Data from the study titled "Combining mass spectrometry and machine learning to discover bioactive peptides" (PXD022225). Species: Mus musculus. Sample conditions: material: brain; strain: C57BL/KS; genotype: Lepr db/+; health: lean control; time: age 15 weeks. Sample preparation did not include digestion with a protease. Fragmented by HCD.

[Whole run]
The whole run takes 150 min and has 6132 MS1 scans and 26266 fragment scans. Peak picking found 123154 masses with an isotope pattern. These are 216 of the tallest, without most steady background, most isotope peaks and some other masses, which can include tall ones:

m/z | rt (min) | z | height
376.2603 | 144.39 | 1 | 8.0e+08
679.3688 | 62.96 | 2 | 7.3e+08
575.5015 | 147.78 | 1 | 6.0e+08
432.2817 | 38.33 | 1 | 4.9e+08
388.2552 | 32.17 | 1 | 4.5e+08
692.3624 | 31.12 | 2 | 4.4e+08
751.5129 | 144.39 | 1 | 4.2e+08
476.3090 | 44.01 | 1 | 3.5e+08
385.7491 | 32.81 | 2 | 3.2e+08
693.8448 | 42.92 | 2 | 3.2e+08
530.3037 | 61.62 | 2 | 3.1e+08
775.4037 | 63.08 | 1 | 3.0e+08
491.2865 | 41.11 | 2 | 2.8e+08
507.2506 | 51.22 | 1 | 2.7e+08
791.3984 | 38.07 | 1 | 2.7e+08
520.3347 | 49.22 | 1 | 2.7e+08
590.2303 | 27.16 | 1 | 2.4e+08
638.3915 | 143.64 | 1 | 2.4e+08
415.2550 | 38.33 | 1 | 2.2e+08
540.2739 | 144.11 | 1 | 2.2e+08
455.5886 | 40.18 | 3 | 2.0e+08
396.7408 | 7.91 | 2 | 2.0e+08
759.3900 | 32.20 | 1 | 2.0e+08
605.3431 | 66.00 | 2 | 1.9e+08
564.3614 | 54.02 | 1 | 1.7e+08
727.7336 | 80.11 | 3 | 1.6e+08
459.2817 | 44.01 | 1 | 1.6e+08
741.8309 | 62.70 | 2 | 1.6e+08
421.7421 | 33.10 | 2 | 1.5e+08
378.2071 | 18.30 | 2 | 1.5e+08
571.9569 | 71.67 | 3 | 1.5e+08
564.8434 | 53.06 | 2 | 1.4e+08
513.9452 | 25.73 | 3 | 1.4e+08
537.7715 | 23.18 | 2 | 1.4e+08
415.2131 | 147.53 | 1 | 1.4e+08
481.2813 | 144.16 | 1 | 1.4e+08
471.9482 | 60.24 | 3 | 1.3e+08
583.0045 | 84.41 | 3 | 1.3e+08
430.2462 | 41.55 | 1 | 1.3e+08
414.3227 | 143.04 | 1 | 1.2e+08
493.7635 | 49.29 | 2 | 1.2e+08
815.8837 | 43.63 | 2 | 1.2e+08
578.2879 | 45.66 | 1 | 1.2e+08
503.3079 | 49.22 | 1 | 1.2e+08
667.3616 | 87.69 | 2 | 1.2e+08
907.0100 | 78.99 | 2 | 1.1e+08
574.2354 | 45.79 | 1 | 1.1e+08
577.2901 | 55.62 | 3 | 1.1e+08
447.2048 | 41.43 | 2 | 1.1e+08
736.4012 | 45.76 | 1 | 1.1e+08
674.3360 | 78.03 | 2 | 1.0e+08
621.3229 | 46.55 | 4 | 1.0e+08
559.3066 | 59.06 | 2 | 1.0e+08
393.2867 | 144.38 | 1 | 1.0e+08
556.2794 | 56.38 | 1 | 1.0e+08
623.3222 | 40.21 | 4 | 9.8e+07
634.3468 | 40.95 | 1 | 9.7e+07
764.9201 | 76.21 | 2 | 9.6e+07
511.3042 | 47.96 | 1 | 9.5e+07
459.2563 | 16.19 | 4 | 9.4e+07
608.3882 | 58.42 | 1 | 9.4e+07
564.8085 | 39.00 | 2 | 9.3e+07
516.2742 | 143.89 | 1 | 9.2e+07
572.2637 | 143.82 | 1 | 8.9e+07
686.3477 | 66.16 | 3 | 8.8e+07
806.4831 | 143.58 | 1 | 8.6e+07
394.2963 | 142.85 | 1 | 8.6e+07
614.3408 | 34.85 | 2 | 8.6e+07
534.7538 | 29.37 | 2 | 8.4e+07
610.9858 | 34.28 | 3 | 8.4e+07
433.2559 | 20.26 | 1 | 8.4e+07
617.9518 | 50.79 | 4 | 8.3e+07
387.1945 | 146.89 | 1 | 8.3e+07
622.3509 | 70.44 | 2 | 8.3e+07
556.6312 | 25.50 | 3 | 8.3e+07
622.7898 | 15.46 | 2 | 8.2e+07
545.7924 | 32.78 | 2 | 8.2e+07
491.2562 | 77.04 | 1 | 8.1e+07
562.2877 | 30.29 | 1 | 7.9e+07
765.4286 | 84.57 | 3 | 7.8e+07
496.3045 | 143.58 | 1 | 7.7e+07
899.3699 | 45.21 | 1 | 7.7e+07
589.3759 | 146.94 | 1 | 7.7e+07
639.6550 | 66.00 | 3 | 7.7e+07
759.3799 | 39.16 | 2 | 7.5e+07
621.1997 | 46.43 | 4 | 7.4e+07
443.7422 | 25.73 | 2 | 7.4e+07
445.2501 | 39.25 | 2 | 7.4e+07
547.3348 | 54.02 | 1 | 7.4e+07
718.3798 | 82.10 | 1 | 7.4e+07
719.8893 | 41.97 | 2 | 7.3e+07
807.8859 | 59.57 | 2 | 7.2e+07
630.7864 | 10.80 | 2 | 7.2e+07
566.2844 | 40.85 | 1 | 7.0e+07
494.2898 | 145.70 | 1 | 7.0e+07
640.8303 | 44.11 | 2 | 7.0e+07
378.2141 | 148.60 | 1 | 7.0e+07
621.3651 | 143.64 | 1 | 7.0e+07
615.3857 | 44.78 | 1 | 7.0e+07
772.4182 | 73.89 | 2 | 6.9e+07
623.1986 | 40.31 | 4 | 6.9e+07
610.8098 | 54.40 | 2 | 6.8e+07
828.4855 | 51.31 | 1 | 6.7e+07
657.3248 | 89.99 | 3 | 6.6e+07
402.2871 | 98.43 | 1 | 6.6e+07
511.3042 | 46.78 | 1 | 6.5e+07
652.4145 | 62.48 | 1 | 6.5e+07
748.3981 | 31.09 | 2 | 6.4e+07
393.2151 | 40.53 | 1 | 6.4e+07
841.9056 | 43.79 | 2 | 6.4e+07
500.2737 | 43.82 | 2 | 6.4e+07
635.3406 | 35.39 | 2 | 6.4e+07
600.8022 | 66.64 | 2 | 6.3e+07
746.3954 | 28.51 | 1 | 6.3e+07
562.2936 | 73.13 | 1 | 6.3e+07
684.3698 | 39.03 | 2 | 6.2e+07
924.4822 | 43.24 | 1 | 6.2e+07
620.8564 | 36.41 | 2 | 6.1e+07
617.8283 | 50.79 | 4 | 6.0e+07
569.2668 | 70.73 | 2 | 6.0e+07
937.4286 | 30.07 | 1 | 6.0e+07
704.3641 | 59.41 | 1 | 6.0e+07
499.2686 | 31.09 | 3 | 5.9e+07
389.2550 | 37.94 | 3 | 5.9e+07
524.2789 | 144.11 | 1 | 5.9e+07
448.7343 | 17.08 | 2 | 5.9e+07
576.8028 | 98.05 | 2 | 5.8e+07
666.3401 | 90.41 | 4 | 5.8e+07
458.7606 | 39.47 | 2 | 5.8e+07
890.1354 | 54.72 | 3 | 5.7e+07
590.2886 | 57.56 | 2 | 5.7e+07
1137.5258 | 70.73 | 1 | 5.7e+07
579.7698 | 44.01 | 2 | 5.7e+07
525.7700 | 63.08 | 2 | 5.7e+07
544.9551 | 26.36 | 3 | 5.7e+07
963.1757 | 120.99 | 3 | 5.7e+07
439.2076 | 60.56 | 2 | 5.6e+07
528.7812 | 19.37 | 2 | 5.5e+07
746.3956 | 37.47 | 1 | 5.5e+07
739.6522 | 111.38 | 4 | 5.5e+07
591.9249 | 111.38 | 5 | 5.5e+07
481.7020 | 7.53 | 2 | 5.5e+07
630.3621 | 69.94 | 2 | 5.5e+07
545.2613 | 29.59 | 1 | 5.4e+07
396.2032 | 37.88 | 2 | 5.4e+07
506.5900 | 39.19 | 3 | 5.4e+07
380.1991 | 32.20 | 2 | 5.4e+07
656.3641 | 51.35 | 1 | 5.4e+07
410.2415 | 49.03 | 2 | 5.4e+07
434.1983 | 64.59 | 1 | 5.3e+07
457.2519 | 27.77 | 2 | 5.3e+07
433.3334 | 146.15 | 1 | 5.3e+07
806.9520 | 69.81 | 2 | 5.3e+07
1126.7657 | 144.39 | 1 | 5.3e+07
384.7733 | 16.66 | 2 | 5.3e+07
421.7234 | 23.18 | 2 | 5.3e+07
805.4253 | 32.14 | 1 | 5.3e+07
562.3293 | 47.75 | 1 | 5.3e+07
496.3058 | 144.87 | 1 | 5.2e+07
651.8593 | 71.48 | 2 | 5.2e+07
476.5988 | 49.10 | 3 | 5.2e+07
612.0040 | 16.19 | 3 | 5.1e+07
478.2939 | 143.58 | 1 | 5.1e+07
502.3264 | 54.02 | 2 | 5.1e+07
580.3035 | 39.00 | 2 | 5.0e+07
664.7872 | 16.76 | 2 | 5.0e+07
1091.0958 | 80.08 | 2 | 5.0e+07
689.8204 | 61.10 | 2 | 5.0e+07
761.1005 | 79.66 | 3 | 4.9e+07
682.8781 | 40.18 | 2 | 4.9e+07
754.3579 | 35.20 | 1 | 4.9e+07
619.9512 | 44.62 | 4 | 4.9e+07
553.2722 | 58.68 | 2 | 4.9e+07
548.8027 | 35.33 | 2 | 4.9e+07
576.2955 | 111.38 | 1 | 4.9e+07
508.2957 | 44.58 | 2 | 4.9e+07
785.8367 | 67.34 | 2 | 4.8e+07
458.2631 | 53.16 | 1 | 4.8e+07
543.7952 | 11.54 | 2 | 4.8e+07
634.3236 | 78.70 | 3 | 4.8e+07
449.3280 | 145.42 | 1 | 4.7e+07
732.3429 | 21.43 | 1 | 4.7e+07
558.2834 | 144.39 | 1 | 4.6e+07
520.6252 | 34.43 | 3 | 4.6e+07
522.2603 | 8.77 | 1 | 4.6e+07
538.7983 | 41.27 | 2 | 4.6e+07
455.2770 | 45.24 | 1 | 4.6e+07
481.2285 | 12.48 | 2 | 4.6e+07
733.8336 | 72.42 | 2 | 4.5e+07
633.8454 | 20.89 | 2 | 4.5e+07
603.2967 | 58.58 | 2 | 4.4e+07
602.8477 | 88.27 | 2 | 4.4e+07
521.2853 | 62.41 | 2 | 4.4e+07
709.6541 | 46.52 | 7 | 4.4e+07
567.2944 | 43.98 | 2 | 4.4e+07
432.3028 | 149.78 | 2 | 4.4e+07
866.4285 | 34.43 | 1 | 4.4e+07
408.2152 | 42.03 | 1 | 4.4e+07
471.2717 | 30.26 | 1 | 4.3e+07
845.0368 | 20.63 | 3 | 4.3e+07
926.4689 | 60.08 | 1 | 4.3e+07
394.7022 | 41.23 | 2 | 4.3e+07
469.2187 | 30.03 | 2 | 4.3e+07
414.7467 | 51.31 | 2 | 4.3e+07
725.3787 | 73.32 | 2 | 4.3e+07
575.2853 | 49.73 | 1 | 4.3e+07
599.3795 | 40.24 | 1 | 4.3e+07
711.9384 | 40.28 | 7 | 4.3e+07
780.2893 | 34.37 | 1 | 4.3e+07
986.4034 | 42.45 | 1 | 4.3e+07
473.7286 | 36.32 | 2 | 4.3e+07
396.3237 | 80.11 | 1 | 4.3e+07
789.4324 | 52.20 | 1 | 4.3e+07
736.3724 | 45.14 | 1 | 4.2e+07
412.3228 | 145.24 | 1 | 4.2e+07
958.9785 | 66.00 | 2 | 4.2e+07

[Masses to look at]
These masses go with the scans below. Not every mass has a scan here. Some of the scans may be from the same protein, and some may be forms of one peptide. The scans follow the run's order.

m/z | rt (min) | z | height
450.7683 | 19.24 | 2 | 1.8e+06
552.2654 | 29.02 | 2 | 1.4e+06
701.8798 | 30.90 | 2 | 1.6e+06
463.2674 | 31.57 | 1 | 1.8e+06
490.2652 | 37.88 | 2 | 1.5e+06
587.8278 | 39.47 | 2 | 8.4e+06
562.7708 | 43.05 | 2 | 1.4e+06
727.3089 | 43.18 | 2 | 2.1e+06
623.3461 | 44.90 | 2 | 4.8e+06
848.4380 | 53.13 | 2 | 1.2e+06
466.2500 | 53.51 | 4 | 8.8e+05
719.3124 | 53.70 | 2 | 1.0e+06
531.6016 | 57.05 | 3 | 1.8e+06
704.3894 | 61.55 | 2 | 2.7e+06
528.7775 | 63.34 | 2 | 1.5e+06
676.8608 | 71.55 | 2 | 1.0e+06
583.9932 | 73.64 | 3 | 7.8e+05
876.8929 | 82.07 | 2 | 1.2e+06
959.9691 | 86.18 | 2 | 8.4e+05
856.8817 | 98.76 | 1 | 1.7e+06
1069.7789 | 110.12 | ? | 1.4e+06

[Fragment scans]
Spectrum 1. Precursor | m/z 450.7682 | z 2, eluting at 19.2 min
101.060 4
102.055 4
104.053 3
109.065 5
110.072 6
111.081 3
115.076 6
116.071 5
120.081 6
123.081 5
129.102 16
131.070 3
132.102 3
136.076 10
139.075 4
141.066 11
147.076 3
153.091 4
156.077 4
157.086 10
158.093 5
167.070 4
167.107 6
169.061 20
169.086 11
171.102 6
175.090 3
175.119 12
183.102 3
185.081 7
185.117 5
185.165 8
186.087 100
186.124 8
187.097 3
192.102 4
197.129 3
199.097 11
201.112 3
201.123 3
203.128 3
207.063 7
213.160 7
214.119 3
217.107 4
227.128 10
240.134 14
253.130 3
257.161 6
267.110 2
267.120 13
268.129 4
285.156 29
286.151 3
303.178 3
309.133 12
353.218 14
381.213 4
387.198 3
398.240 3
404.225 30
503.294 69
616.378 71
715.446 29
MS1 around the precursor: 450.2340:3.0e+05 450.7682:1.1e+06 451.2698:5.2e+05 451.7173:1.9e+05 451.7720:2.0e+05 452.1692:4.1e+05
Explained peaks: 158.09 [a_2], 169.06 [b_2-NH3], 175.12 [y_1], 185.17 [int(VL-CO)], 186.09 [b_2], 186.12 [int(NV-CO)], 201.12 [int(VT)], 213.16 [int(VL)], 214.12 [int(NV)], 257.16 [a_3], 268.13 [b_3-NH3], 285.16 [b_3], 286.15 [y_2-NH3], 303.18 [y_2], 381.21 [b_4-NH3], 387.20 [y_3-NH3], 398.24 [b_4], 404.23 [y_3], 503.29 [y_4], 616.38 [y_5], 715.45 [y_6]
Putative IDs: {"ANVLVTQR": "very high"}

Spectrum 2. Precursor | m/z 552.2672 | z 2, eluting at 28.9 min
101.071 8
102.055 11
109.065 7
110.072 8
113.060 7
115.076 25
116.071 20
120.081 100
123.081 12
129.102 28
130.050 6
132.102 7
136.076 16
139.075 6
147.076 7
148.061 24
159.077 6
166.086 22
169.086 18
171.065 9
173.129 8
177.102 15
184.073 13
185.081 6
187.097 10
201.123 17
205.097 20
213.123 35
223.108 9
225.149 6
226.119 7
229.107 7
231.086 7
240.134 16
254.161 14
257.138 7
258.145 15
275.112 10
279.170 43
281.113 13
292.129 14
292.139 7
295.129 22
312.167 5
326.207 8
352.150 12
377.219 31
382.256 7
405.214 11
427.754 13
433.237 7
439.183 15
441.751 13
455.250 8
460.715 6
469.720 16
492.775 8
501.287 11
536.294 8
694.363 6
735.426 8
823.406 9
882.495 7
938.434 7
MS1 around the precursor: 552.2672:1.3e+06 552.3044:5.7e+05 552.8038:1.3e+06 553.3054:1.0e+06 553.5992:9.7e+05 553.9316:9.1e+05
Explained peaks: 102.06 [a_1], 110.07 [imm. H], 120.08 [imm. F], 166.09 [y_1], 281.11 [y_2], 312.17 [b_5²⁺], 460.72 [b_8-H2O²⁺], 469.72 [b_8²⁺], 536.29 [b_4], 694.36 [b_6], 823.41 [b_7], 938.43 [b_8]
Putative IDs: {"ERHLSAEDF": "high"}

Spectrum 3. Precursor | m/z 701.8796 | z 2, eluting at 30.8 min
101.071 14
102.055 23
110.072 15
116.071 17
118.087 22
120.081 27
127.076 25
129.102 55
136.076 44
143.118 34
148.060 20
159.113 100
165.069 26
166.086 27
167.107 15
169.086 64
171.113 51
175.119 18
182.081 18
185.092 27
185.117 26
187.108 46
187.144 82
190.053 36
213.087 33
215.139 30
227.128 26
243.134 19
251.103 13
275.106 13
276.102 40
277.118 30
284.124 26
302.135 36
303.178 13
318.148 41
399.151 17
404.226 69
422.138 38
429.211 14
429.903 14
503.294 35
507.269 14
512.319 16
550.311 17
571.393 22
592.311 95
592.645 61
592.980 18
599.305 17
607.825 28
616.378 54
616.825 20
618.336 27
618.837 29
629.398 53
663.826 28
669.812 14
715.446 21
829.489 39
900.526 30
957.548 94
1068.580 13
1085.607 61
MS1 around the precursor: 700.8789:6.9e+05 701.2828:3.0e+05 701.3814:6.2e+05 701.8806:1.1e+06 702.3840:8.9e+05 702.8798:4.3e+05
Relative to scan 1, the neutral mass is about 502.22 Da heavier. The peaks in common include that scan's y_1, y_2, y_3, y_4, y_5 and y_6.
Explained peaks: 101.07 [imm. Q], 143.12 [a_2], 171.11 [b_2], 175.12 [y_1], 303.18 [y_2], 318.15 [b_3], 404.23 [y_3], 503.29 [y_4], 607.83 [y_11-H2O²⁺], 616.38 [y_5], 616.83 [y_11²⁺], 715.45 [y_6], 829.49 [y_7], 900.53 [y_8], 957.55 [y_9], 1068.58 [y_10-NH3], 1085.61 [y_10]
Putative IDs: {"AVM[+15.9949]QGANVLVTQR": "very high"}

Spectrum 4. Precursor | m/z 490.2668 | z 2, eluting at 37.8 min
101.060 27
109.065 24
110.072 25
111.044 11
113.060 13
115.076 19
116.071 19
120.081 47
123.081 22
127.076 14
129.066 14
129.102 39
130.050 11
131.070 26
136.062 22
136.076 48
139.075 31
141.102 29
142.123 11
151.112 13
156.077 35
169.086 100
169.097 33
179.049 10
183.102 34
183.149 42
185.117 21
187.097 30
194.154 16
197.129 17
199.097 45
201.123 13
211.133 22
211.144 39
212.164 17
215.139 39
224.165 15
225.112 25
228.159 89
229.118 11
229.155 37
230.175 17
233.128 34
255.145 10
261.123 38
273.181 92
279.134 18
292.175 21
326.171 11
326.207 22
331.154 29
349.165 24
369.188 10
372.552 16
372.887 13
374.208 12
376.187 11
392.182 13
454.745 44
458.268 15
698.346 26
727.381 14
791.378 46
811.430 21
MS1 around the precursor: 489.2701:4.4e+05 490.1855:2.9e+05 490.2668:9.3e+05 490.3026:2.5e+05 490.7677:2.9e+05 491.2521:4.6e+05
Explained peaks: 110.07 [imm. H], 141.10 [a_2], 156.08 [y_1], 169.10 [b_2], 233.13 [y_4-NH3²⁺], 255.15 [y_2], 369.19 [y_3], 454.75 [y_8²⁺], 698.35 [y_6], 811.43 [y_7]
Putative IDs: {"APLDTINVH": "high"}

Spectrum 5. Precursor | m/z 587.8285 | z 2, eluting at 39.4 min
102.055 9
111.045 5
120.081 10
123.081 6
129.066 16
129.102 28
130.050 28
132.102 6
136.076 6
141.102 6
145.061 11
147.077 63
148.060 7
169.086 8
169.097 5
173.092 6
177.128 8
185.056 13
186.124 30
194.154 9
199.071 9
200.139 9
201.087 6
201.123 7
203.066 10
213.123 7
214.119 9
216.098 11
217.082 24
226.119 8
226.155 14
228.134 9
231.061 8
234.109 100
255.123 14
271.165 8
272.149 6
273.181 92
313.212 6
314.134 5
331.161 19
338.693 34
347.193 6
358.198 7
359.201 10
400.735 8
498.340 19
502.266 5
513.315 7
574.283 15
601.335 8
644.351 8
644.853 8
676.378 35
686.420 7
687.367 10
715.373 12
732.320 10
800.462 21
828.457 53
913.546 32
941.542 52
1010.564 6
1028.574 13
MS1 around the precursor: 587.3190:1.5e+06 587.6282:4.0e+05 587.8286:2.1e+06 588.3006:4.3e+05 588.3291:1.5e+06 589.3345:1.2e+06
Explained peaks: 102.06 [imm. E], 129.07 [y_1-H2O], 130.05 [y_1-NH3], 147.08 [y_1], 173.09 [a_2], 201.09 [b_2], 216.10 [y_2-H2O], 217.08 [y_2-NH3], 234.11 [y_2], 347.19 [y_3], 715.37 [b_7], 800.46 [a_8], 828.46 [b_8], 913.55 [a_9], 941.54 [b_9], 1010.56 [b_10-H2O], 1028.57 [b_10]
Putative IDs: {"AESRTLGIISQ": "very high"}

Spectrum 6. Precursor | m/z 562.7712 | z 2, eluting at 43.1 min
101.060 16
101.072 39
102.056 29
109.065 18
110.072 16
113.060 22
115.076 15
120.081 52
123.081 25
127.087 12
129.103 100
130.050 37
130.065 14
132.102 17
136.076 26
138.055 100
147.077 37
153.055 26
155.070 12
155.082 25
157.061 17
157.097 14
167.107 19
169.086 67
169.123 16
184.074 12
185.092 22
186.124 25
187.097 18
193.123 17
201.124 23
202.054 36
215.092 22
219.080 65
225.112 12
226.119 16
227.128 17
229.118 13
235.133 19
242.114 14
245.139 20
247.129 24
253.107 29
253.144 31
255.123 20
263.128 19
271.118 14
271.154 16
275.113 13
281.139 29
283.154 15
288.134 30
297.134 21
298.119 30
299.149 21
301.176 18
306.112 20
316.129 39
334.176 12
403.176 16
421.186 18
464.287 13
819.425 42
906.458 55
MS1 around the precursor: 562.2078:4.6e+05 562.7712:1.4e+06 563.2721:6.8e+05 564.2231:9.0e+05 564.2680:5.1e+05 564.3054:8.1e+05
Explained peaks: 102.06 [imm. E], 120.08 [imm. F], 132.10 [y_1], 155.08 [b_2-CH4SO], 219.08 [b_2], 242.11 [b_3-CH4SO], 306.11 [b_3], 464.29 [y_4], 819.43 [y_7], 906.46 [y_8]
Putative IDs: {"AM[+15.9949]SPEEFGKL": "high"}

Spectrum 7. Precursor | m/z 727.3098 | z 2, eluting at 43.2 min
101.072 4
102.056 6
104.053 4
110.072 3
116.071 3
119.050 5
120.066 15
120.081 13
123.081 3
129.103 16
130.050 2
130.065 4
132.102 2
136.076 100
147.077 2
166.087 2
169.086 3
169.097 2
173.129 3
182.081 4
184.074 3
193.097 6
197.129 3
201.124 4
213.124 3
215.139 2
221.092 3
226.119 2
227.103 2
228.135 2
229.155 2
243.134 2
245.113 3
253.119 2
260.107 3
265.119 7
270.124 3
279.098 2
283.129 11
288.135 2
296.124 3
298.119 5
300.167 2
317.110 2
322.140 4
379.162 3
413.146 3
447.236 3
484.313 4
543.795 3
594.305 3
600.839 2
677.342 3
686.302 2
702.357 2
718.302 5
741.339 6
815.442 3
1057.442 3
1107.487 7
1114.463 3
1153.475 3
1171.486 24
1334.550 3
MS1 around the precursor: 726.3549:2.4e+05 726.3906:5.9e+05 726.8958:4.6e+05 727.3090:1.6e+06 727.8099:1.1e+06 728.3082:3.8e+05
Explained peaks: 102.06 [y_1-H2O], 104.05 [imm. M], 120.07 [y_1], 120.08 [imm. F], 136.08 [imm. Y], 169.10 [b_2-NH3], 193.10 [int(GY-CO)], 221.09 [int(GY)], 265.12 [y_2-H2O], 283.13 [y_2], 300.17 [b_3], 317.11 [int(GGSD)], 322.14 [y_3-H2O], 379.16 [y_4-H2O], 447.24 [b_4], 594.31 [b_5], 677.34 [b_6-CH4SO], 718.30 [prec-H2O²⁺], 741.34 [b_6], 1057.44 [b_10], 1107.49 [b_12-CH4SO], 1114.46 [b_11], 1153.48 [b_12-H2O], 1171.49 [b_12], 1334.55 [b_13]
Putative IDs: {"KGNFFM[+15.9949]GGSDGGYT": "very high"}

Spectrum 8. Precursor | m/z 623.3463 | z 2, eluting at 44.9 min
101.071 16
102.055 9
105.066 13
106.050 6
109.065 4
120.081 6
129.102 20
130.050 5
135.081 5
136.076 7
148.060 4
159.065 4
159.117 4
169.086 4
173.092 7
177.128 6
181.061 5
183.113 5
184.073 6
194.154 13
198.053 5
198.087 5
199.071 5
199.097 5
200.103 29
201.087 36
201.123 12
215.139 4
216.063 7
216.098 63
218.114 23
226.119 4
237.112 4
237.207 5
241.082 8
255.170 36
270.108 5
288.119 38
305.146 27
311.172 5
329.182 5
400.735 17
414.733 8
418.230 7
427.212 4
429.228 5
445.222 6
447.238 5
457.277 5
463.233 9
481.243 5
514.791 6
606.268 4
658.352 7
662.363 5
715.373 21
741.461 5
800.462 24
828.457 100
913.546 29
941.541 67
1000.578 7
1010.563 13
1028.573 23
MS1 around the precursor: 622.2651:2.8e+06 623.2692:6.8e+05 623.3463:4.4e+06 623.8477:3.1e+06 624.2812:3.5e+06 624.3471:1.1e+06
Against scan 5, this peptide measures about 71.04 Da heavier. The peaks in common include scan 5's b_2, b_7, b_8, b_9 and b_10. Shifted by that mass: that scan's y_1 to 218.11 (y_2 here), y_2 to 305.15 (y_3 here), y_3 to 418.23 (y_4 here).
Explained peaks: 101.07 [imm. Q], 102.06 [imm. E], 173.09 [a_2], 183.11 [int(IS-H2O)], 198.09 [int(SQ-H2O)], 200.10 [y_2-H2O], 201.09 [b_2], 201.12 [int(IS)], 215.14 [int(TL)], 216.10 [int(SQ)], 218.11 [y_2], 270.11 [b_3-H2O], 288.12 [b_3], 305.15 [y_3], 311.17 [int(ISQ-H2O)], 329.18 [int(ISQ)], 414.73 [b_8²⁺], 418.23 [y_4], 514.79 [b_10²⁺], 658.35 [b_6], 715.37 [b_7], 800.46 [a_8], 828.46 [b_8], 913.55 [a_9], 941.54 [b_9], 1000.58 [a_10], 1010.56 [b_10-H2O], 1028.57 [b_10]
Putative IDs: {"AESRTLGIISQA": "very high"}

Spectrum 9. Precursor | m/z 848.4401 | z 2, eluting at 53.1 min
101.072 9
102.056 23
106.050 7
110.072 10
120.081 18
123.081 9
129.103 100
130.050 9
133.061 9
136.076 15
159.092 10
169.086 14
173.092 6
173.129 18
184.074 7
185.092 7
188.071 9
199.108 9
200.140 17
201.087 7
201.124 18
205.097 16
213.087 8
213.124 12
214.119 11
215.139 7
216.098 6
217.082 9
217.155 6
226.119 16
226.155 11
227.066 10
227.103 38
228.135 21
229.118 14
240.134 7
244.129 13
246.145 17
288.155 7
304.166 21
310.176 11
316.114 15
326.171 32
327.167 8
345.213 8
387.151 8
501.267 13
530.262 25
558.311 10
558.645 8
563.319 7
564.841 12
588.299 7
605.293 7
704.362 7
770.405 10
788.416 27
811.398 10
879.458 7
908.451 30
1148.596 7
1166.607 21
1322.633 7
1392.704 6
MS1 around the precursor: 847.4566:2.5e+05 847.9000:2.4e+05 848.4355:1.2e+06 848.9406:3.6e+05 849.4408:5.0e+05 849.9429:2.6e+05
Explained peaks: 102.06 [imm. E], 159.09 [imm. W], 173.13 [a_2], 201.12 [b_2], 205.10 [y_1], 288.16 [b_3], 304.17 [y_2], 326.17 [int(PEV)], 501.27 [int(PKSTS)], 530.26 [y_4], 605.29 [int(PPPSPE)], 770.41 [b_8-H2O], 788.42 [b_8], 811.40 [y_7], 908.45 [y_8], 1148.60 [b_12-H2O], 1166.61 [b_12], 1392.70 [b_14]
Putative IDs: {"SLSPKSTSPPPSPEVW": "high"}

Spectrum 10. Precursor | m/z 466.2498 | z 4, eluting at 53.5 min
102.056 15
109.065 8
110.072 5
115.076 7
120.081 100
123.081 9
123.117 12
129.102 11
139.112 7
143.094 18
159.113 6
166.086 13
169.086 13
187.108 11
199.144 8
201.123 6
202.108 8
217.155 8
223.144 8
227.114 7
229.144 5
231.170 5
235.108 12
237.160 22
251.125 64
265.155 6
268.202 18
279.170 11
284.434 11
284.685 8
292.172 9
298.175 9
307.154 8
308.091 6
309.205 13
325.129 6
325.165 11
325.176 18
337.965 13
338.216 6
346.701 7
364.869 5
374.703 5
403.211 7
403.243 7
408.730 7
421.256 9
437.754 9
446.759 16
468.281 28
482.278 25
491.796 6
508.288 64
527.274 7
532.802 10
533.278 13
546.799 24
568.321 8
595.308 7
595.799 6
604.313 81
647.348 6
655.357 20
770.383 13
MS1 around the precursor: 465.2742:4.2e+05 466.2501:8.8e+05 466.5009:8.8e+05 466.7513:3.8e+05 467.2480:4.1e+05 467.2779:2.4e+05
Explained peaks: 102.06 [imm. E], 110.07 [imm. H], 120.08 [imm. F], 166.09 [y_1], 201.12 [int(LS)], 235.11 [int(FS)], 265.16 [y_2], 298.18 [b_7³⁺], 346.70 [b_5²⁺], 364.87 [b_9³⁺], 403.21 [b_10³⁺], 403.24 [b_6²⁺], 421.26 [y_3], 437.75 [b_7-H2O²⁺], 446.76 [b_7²⁺], 482.28 [b_8²⁺], 508.29 [y_4], 533.28 [b_13³⁺], 546.80 [b_9²⁺], 595.31 [b_10-H2O²⁺], 595.80 [b_10-NH3²⁺], 604.31 [b_10²⁺], 655.36 [y_5], 770.38 [y_6]
Putative IDs: {"RLERHLSAEDFSRVF": "very high"}

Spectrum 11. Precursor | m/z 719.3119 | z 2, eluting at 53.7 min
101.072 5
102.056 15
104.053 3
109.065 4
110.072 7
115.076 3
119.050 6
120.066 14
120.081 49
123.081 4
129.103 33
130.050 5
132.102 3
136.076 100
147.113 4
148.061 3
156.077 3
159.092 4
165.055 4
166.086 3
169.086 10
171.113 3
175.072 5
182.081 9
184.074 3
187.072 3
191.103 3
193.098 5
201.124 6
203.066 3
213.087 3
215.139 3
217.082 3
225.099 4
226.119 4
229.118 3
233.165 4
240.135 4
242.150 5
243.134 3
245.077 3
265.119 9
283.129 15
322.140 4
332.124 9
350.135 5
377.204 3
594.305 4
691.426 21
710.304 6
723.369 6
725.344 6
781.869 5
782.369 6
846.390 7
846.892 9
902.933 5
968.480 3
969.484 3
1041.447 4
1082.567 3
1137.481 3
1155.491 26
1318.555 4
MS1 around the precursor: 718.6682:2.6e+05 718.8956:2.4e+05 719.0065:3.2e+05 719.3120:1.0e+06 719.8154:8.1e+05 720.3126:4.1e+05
Against scan 7, this peptide measures about 16.00 Da lighter. The peaks in common include scan 7's b_5, y_1 and y_2. Moved by the same mass: that scan's b_6 to 725.34, b_10 to 1041.45, b_12 to 1155.49, b_13 to 1318.56.
Explained peaks: 102.06 [y_1-H2O], 104.05 [imm. M], 120.07 [y_1], 120.08 [imm. F], 136.08 [imm. Y], 175.07 [int(SD-CO)], 203.07 [int(SD)], 265.12 [y_2-H2O], 283.13 [y_2], 322.14 [y_3-H2O], 594.31 [b_5], 710.30 [prec-H2O²⁺], 725.34 [b_6], 782.37 [b_7], 1041.45 [b_10], 1137.48 [b_12-H2O], 1155.49 [b_12], 1318.56 [b_13]
Putative IDs: {"KGNFFMGGSDGGYT": "high"}

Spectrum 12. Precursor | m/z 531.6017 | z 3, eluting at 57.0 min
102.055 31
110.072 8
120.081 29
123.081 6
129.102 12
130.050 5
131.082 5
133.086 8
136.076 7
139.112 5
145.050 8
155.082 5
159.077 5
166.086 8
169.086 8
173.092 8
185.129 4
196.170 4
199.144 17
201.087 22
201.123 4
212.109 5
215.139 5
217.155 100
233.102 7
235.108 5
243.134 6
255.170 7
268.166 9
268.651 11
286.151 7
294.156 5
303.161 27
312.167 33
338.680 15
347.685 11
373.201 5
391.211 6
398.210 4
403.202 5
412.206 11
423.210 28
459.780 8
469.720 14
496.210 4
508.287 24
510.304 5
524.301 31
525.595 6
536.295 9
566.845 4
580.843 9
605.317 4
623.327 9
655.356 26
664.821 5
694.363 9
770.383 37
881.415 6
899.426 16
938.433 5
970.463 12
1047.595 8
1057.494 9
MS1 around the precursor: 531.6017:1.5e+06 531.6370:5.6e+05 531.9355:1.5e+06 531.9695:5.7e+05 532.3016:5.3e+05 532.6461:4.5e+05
Compared with scan 10, this peptide measures about 269.19 Da lighter. Recurring here: scan 10's y_1, y_4, y_5 and y_6. Moved by the same mass, divided by the ion's charge: that scan's b_5²⁺ to 212.11 (b_3²⁺ here), b_6²⁺ to 268.65 (b_4²⁺ here), b_7²⁺ to 312.17 (b_5²⁺ here), b_8²⁺ to 347.69 (b_6²⁺ here), b_9²⁺ to 412.21 (b_7²⁺ here).
Explained peaks: 102.06 [a_1], 110.07 [imm. H], 120.08 [imm. F], 131.08 [int(SA-CO)], 159.08 [int(SA)], 166.09 [y_1], 173.09 [int(AE-CO)], 201.09 [int(AE)], 201.12 [int(LS)], 212.11 [b_3²⁺], 235.11 [int(FS)], 268.65 [b_4²⁺], 286.15 [b_2], 303.16 [b_5-H2O²⁺], 312.17 [b_5²⁺], 338.68 [b_6-H2O²⁺], 347.69 [b_6²⁺], 373.20 [int(FSR-H2O)], 391.21 [int(FSR)], 403.20 [b_7-H2O²⁺], 412.21 [b_7²⁺], 423.21 [b_3], 469.72 [b_8²⁺], 508.29 [y_4], 525.60 [prec-H2O³⁺], 536.30 [b_4], 605.32 [b_5-H2O], 623.33 [b_5], 655.36 [y_5], 664.82 [b_11²⁺], 694.36 [b_6], 770.38 [y_6], 881.42 [y_7-H2O], 899.43 [y_7], 938.43 [b_8], 970.46 [y_8], 1057.49 [y_9]
Putative IDs: {"ERHLSAEDFSRVF": "very high"}

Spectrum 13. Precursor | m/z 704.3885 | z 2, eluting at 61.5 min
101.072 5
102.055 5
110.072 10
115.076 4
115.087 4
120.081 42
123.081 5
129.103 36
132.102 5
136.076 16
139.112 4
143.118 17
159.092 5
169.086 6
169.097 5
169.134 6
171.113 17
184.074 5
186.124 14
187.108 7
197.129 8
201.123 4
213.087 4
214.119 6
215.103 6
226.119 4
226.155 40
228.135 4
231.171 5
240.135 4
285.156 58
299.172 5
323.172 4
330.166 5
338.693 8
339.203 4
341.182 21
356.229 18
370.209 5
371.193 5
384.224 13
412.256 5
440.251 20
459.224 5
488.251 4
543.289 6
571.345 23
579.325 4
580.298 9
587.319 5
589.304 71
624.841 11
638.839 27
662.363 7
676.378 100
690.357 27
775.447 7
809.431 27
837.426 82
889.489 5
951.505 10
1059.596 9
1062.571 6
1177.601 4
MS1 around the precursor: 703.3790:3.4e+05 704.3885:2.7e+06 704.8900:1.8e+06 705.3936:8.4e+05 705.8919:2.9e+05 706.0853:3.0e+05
Explained peaks: 120.08 [imm. F], 132.10 [y_1], 231.17 [y_2], 341.18 [int(PKD)], 440.25 [int(PKDV)], 488.25 [int(FPKD)], 543.29 [b_5], 571.35 [y_5], 580.30 [b_10-H2O²⁺], 589.30 [b_10²⁺], 638.84 [b_11²⁺], 662.36 [a_6], 690.36 [b_6], 809.43 [a_7], 837.43 [b_7], 1062.57 [b_9], 1177.60 [b_10]
Putative IDs: {"RTSPTFFPKDVL": "very high"}

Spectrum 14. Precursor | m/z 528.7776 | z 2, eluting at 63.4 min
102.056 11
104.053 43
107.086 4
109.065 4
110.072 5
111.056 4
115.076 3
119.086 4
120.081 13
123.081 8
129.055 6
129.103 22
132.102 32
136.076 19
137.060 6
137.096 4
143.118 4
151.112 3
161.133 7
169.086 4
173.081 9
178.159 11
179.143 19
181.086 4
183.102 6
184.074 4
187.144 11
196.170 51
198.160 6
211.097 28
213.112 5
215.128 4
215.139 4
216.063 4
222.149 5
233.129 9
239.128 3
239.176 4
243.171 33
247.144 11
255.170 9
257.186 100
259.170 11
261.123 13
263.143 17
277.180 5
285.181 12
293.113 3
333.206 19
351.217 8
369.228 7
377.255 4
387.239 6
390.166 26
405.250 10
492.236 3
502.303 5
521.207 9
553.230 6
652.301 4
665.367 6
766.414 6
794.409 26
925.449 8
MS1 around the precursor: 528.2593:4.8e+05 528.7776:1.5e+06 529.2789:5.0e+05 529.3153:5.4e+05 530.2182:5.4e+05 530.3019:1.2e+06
Explained peaks: 102.06 [imm. E], 104.05 [imm. M], 132.10 [y_1], 136.08 [imm. Y], 263.14 [y_2], 377.26 [a_3], 387.24 [b_3-H2O], 390.17 [int(PYE)], 405.25 [b_3], 502.30 [b_4], 521.21 [int(PYEM)], 553.23 [int(YPYE)], 652.30 [y_5], 665.37 [b_5], 766.41 [a_6], 794.41 [b_6], 925.45 [b_7]
Putative IDs: {"KIYPYEML": "very high"}

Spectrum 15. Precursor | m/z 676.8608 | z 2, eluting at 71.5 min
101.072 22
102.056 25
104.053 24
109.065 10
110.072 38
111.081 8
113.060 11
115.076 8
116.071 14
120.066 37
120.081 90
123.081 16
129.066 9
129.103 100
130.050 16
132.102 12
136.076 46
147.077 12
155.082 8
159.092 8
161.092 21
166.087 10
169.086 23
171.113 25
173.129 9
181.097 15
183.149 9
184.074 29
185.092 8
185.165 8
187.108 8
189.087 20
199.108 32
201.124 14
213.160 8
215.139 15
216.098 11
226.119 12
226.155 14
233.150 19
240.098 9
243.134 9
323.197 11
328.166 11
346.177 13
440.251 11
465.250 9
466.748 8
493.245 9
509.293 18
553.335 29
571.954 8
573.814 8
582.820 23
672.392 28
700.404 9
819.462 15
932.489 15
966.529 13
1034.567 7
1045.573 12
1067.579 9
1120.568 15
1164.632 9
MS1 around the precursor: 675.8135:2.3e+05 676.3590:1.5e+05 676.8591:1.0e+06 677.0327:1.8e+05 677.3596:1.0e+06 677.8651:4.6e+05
Explained peaks: 102.06 [y_1-H2O], 120.07 [y_1], 120.08 [imm. F], 161.09 [a_2], 189.09 [b_2], 215.14 [y_2-H2O], 233.15 [y_2], 328.17 [int(PTF-H2O)], 346.18 [int(PTF)], 440.25 [int(PKDV)], 493.25 [int(PTFF)], 553.34 [int(PKDVL)], 573.81 [y_10-H2O²⁺], 582.82 [y_10²⁺], 672.39 [y_6], 819.46 [y_7], 966.53 [y_8], 1067.58 [y_9], 1120.57 [b_10], 1164.63 [y_10]
Putative IDs: {"TSPTFFPKDVLT": "very high"}

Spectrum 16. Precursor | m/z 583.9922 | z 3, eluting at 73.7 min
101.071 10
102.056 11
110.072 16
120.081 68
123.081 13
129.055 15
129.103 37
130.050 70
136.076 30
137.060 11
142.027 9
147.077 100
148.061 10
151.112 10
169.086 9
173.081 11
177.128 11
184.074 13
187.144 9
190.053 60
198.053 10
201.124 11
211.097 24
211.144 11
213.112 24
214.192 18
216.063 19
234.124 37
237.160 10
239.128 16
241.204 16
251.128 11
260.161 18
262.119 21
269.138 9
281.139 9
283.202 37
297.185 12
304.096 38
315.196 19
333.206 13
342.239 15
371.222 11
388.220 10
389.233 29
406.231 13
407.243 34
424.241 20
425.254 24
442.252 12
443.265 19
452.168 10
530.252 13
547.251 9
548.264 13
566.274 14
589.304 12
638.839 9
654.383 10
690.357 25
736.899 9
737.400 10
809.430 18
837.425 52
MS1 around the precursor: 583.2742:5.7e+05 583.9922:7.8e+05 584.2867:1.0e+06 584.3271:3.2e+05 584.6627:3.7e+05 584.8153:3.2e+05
Relative to scan 13, the neutral mass is about 342.19 Da heavier. Recurring here: that scan's b_6, b_7, b_10²⁺ and b_11²⁺.
Explained peaks: 101.07 [imm. Q], 120.08 [imm. F], 130.05 [y_1-NH3], 147.08 [y_1], 213.11 [b_4-NH3²⁺], 260.16 [y_2], 589.30 [b_10²⁺], 638.84 [b_11²⁺], 654.38 [int(PKDVLT)], 690.36 [b_6], 736.90 [b_13-H2O²⁺], 737.40 [b_13-H2O²⁺ isotope], 809.43 [a_7], 837.43 [b_7]
Putative IDs: {"RTSPTFFPKDVLTLQ": "high"}

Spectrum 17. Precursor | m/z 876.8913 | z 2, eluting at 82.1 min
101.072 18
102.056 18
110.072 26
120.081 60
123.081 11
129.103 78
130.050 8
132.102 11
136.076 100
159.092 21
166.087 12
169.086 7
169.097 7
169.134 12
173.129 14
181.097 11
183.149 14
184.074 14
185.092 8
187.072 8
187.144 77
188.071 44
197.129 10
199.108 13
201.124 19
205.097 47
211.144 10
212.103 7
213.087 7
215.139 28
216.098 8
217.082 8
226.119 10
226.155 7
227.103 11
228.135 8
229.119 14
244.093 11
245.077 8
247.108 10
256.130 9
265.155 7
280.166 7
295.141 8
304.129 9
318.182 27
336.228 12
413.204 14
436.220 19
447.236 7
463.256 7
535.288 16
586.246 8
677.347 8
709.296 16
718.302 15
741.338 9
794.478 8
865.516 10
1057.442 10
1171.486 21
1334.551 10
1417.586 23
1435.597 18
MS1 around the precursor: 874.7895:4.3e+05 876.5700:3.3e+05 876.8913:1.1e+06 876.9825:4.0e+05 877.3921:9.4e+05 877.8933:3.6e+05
Relative to scan 7, this peptide measures about 299.16 Da heavier. The peaks in common include scan 7's b_4, b_6, b_10, b_12 and b_13.
Explained peaks: 120.08 [imm. F], 136.08 [imm. Y], 159.09 [imm. W], 169.10 [b_2-NH3], 205.10 [y_1], 318.18 [y_2], 447.24 [b_4], 586.25 [b_12²⁺], 709.30 [b_14-H2O²⁺], 718.30 [b_14²⁺], 741.34 [b_6], 1057.44 [b_10], 1171.49 [b_12], 1334.55 [b_13], 1417.59 [b_14-H2O], 1435.60 [b_14]
Putative IDs: {"KGNFFM[+15.9949]GGSDGGYTIW": "high"}

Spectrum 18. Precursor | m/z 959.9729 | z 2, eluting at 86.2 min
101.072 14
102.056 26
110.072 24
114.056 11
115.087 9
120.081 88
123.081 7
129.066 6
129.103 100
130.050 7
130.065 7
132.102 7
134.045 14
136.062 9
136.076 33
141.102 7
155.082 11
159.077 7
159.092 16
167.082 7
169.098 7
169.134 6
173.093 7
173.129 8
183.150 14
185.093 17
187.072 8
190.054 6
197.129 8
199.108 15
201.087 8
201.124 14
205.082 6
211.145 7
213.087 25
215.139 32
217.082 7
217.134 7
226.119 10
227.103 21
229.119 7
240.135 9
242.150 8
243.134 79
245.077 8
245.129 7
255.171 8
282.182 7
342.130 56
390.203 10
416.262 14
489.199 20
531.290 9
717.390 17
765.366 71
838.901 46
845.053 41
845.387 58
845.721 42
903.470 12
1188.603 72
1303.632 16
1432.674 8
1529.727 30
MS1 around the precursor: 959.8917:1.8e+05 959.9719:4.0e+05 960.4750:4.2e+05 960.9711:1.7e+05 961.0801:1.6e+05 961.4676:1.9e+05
Explained peaks: 101.07 [imm. Q], 102.06 [imm. E], 120.08 [imm. F], 132.10 [y_1], 159.09 [imm. W], 167.08 [int(PS-H2O)], 185.09 [int(PS)], 199.11 [int(PE-CO)], 213.09 [int(DP)], 215.14 [a_2], 217.08 [int(ED-CO)], 217.13 [int(FP-CO)], 227.10 [int(PE)], 242.15 [y_2-H2O], 243.13 [b_2], 245.08 [int(ED)], 245.13 [int(FP)], 342.13 [int(PED)], 390.20 [b_3], 416.26 [y_3], 489.20 [int(FPED)], 531.29 [y_4], 717.39 [y_6], 765.37 [y_13²⁺], 838.90 [y_14²⁺], 903.47 [y_7], 1188.60 [y_10], 1303.63 [y_11], 1432.67 [y_12], 1529.73 [y_13]
Putative IDs: {"LEFPEDPSTWSVDRQL": "high"}

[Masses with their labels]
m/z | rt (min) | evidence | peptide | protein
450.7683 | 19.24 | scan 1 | ANVLVTQR | Dazap2
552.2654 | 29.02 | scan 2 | ERHLSAEDF | Dmtn
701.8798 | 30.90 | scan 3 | AVM[+15.9949]QGANVLVTQR | Dazap2
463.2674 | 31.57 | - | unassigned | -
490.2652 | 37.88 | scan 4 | APLDTINVH | Gaa
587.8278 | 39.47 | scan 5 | AESRTLGIISQ | Dmtn
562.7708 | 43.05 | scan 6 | AM[+15.9949]SPEEFGKL | Dmtn
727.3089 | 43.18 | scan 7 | KGNFFM[+15.9949]GGSDGGYT | Dazap2
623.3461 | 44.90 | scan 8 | AESRTLGIISQA | Dmtn
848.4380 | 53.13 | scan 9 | SLSPKSTSPPPSPEVW | Dmtn
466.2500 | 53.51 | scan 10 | RLERHLSAEDFSRVF | Dmtn
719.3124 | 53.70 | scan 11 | KGNFFMGGSDGGYT | Dazap2
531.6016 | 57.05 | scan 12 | ERHLSAEDFSRVF | Dmtn
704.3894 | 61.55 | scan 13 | RTSPTFFPKDVL | Gaa
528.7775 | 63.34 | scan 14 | KIYPYEML | Dmtn
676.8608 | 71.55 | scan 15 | TSPTFFPKDVLT | Gaa
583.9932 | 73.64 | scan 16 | RTSPTFFPKDVLTLQ | Gaa
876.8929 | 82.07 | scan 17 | KGNFFM[+15.9949]GGSDGGYTIW | Dazap2
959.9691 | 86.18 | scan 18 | LEFPEDPSTWSVDRQL | Gaa
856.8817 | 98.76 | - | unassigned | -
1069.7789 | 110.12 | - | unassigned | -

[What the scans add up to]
- Scans 1, 3, 7, 11 and 17: 4 peptides of DAZ-associated protein 2 (Dazap2, Q9DCP9). These scans cover residues 140-168 of its 168 residues.
- Scans 2, 5, 6, 8, 9, 10, 12 and 14: 8 peptides of Dematin (Dmtn, Q9WV69). These scans cover residues 85-112, 341-348 and 366-390 of its 405 residues.
- Scans 4, 13, 15, 16 and 18: 5 peptides of Lysosomal alpha-glucosidase (Gaa, P70699). These scans cover residues 154-168, 729-744 and 810-818 of its 953 residues.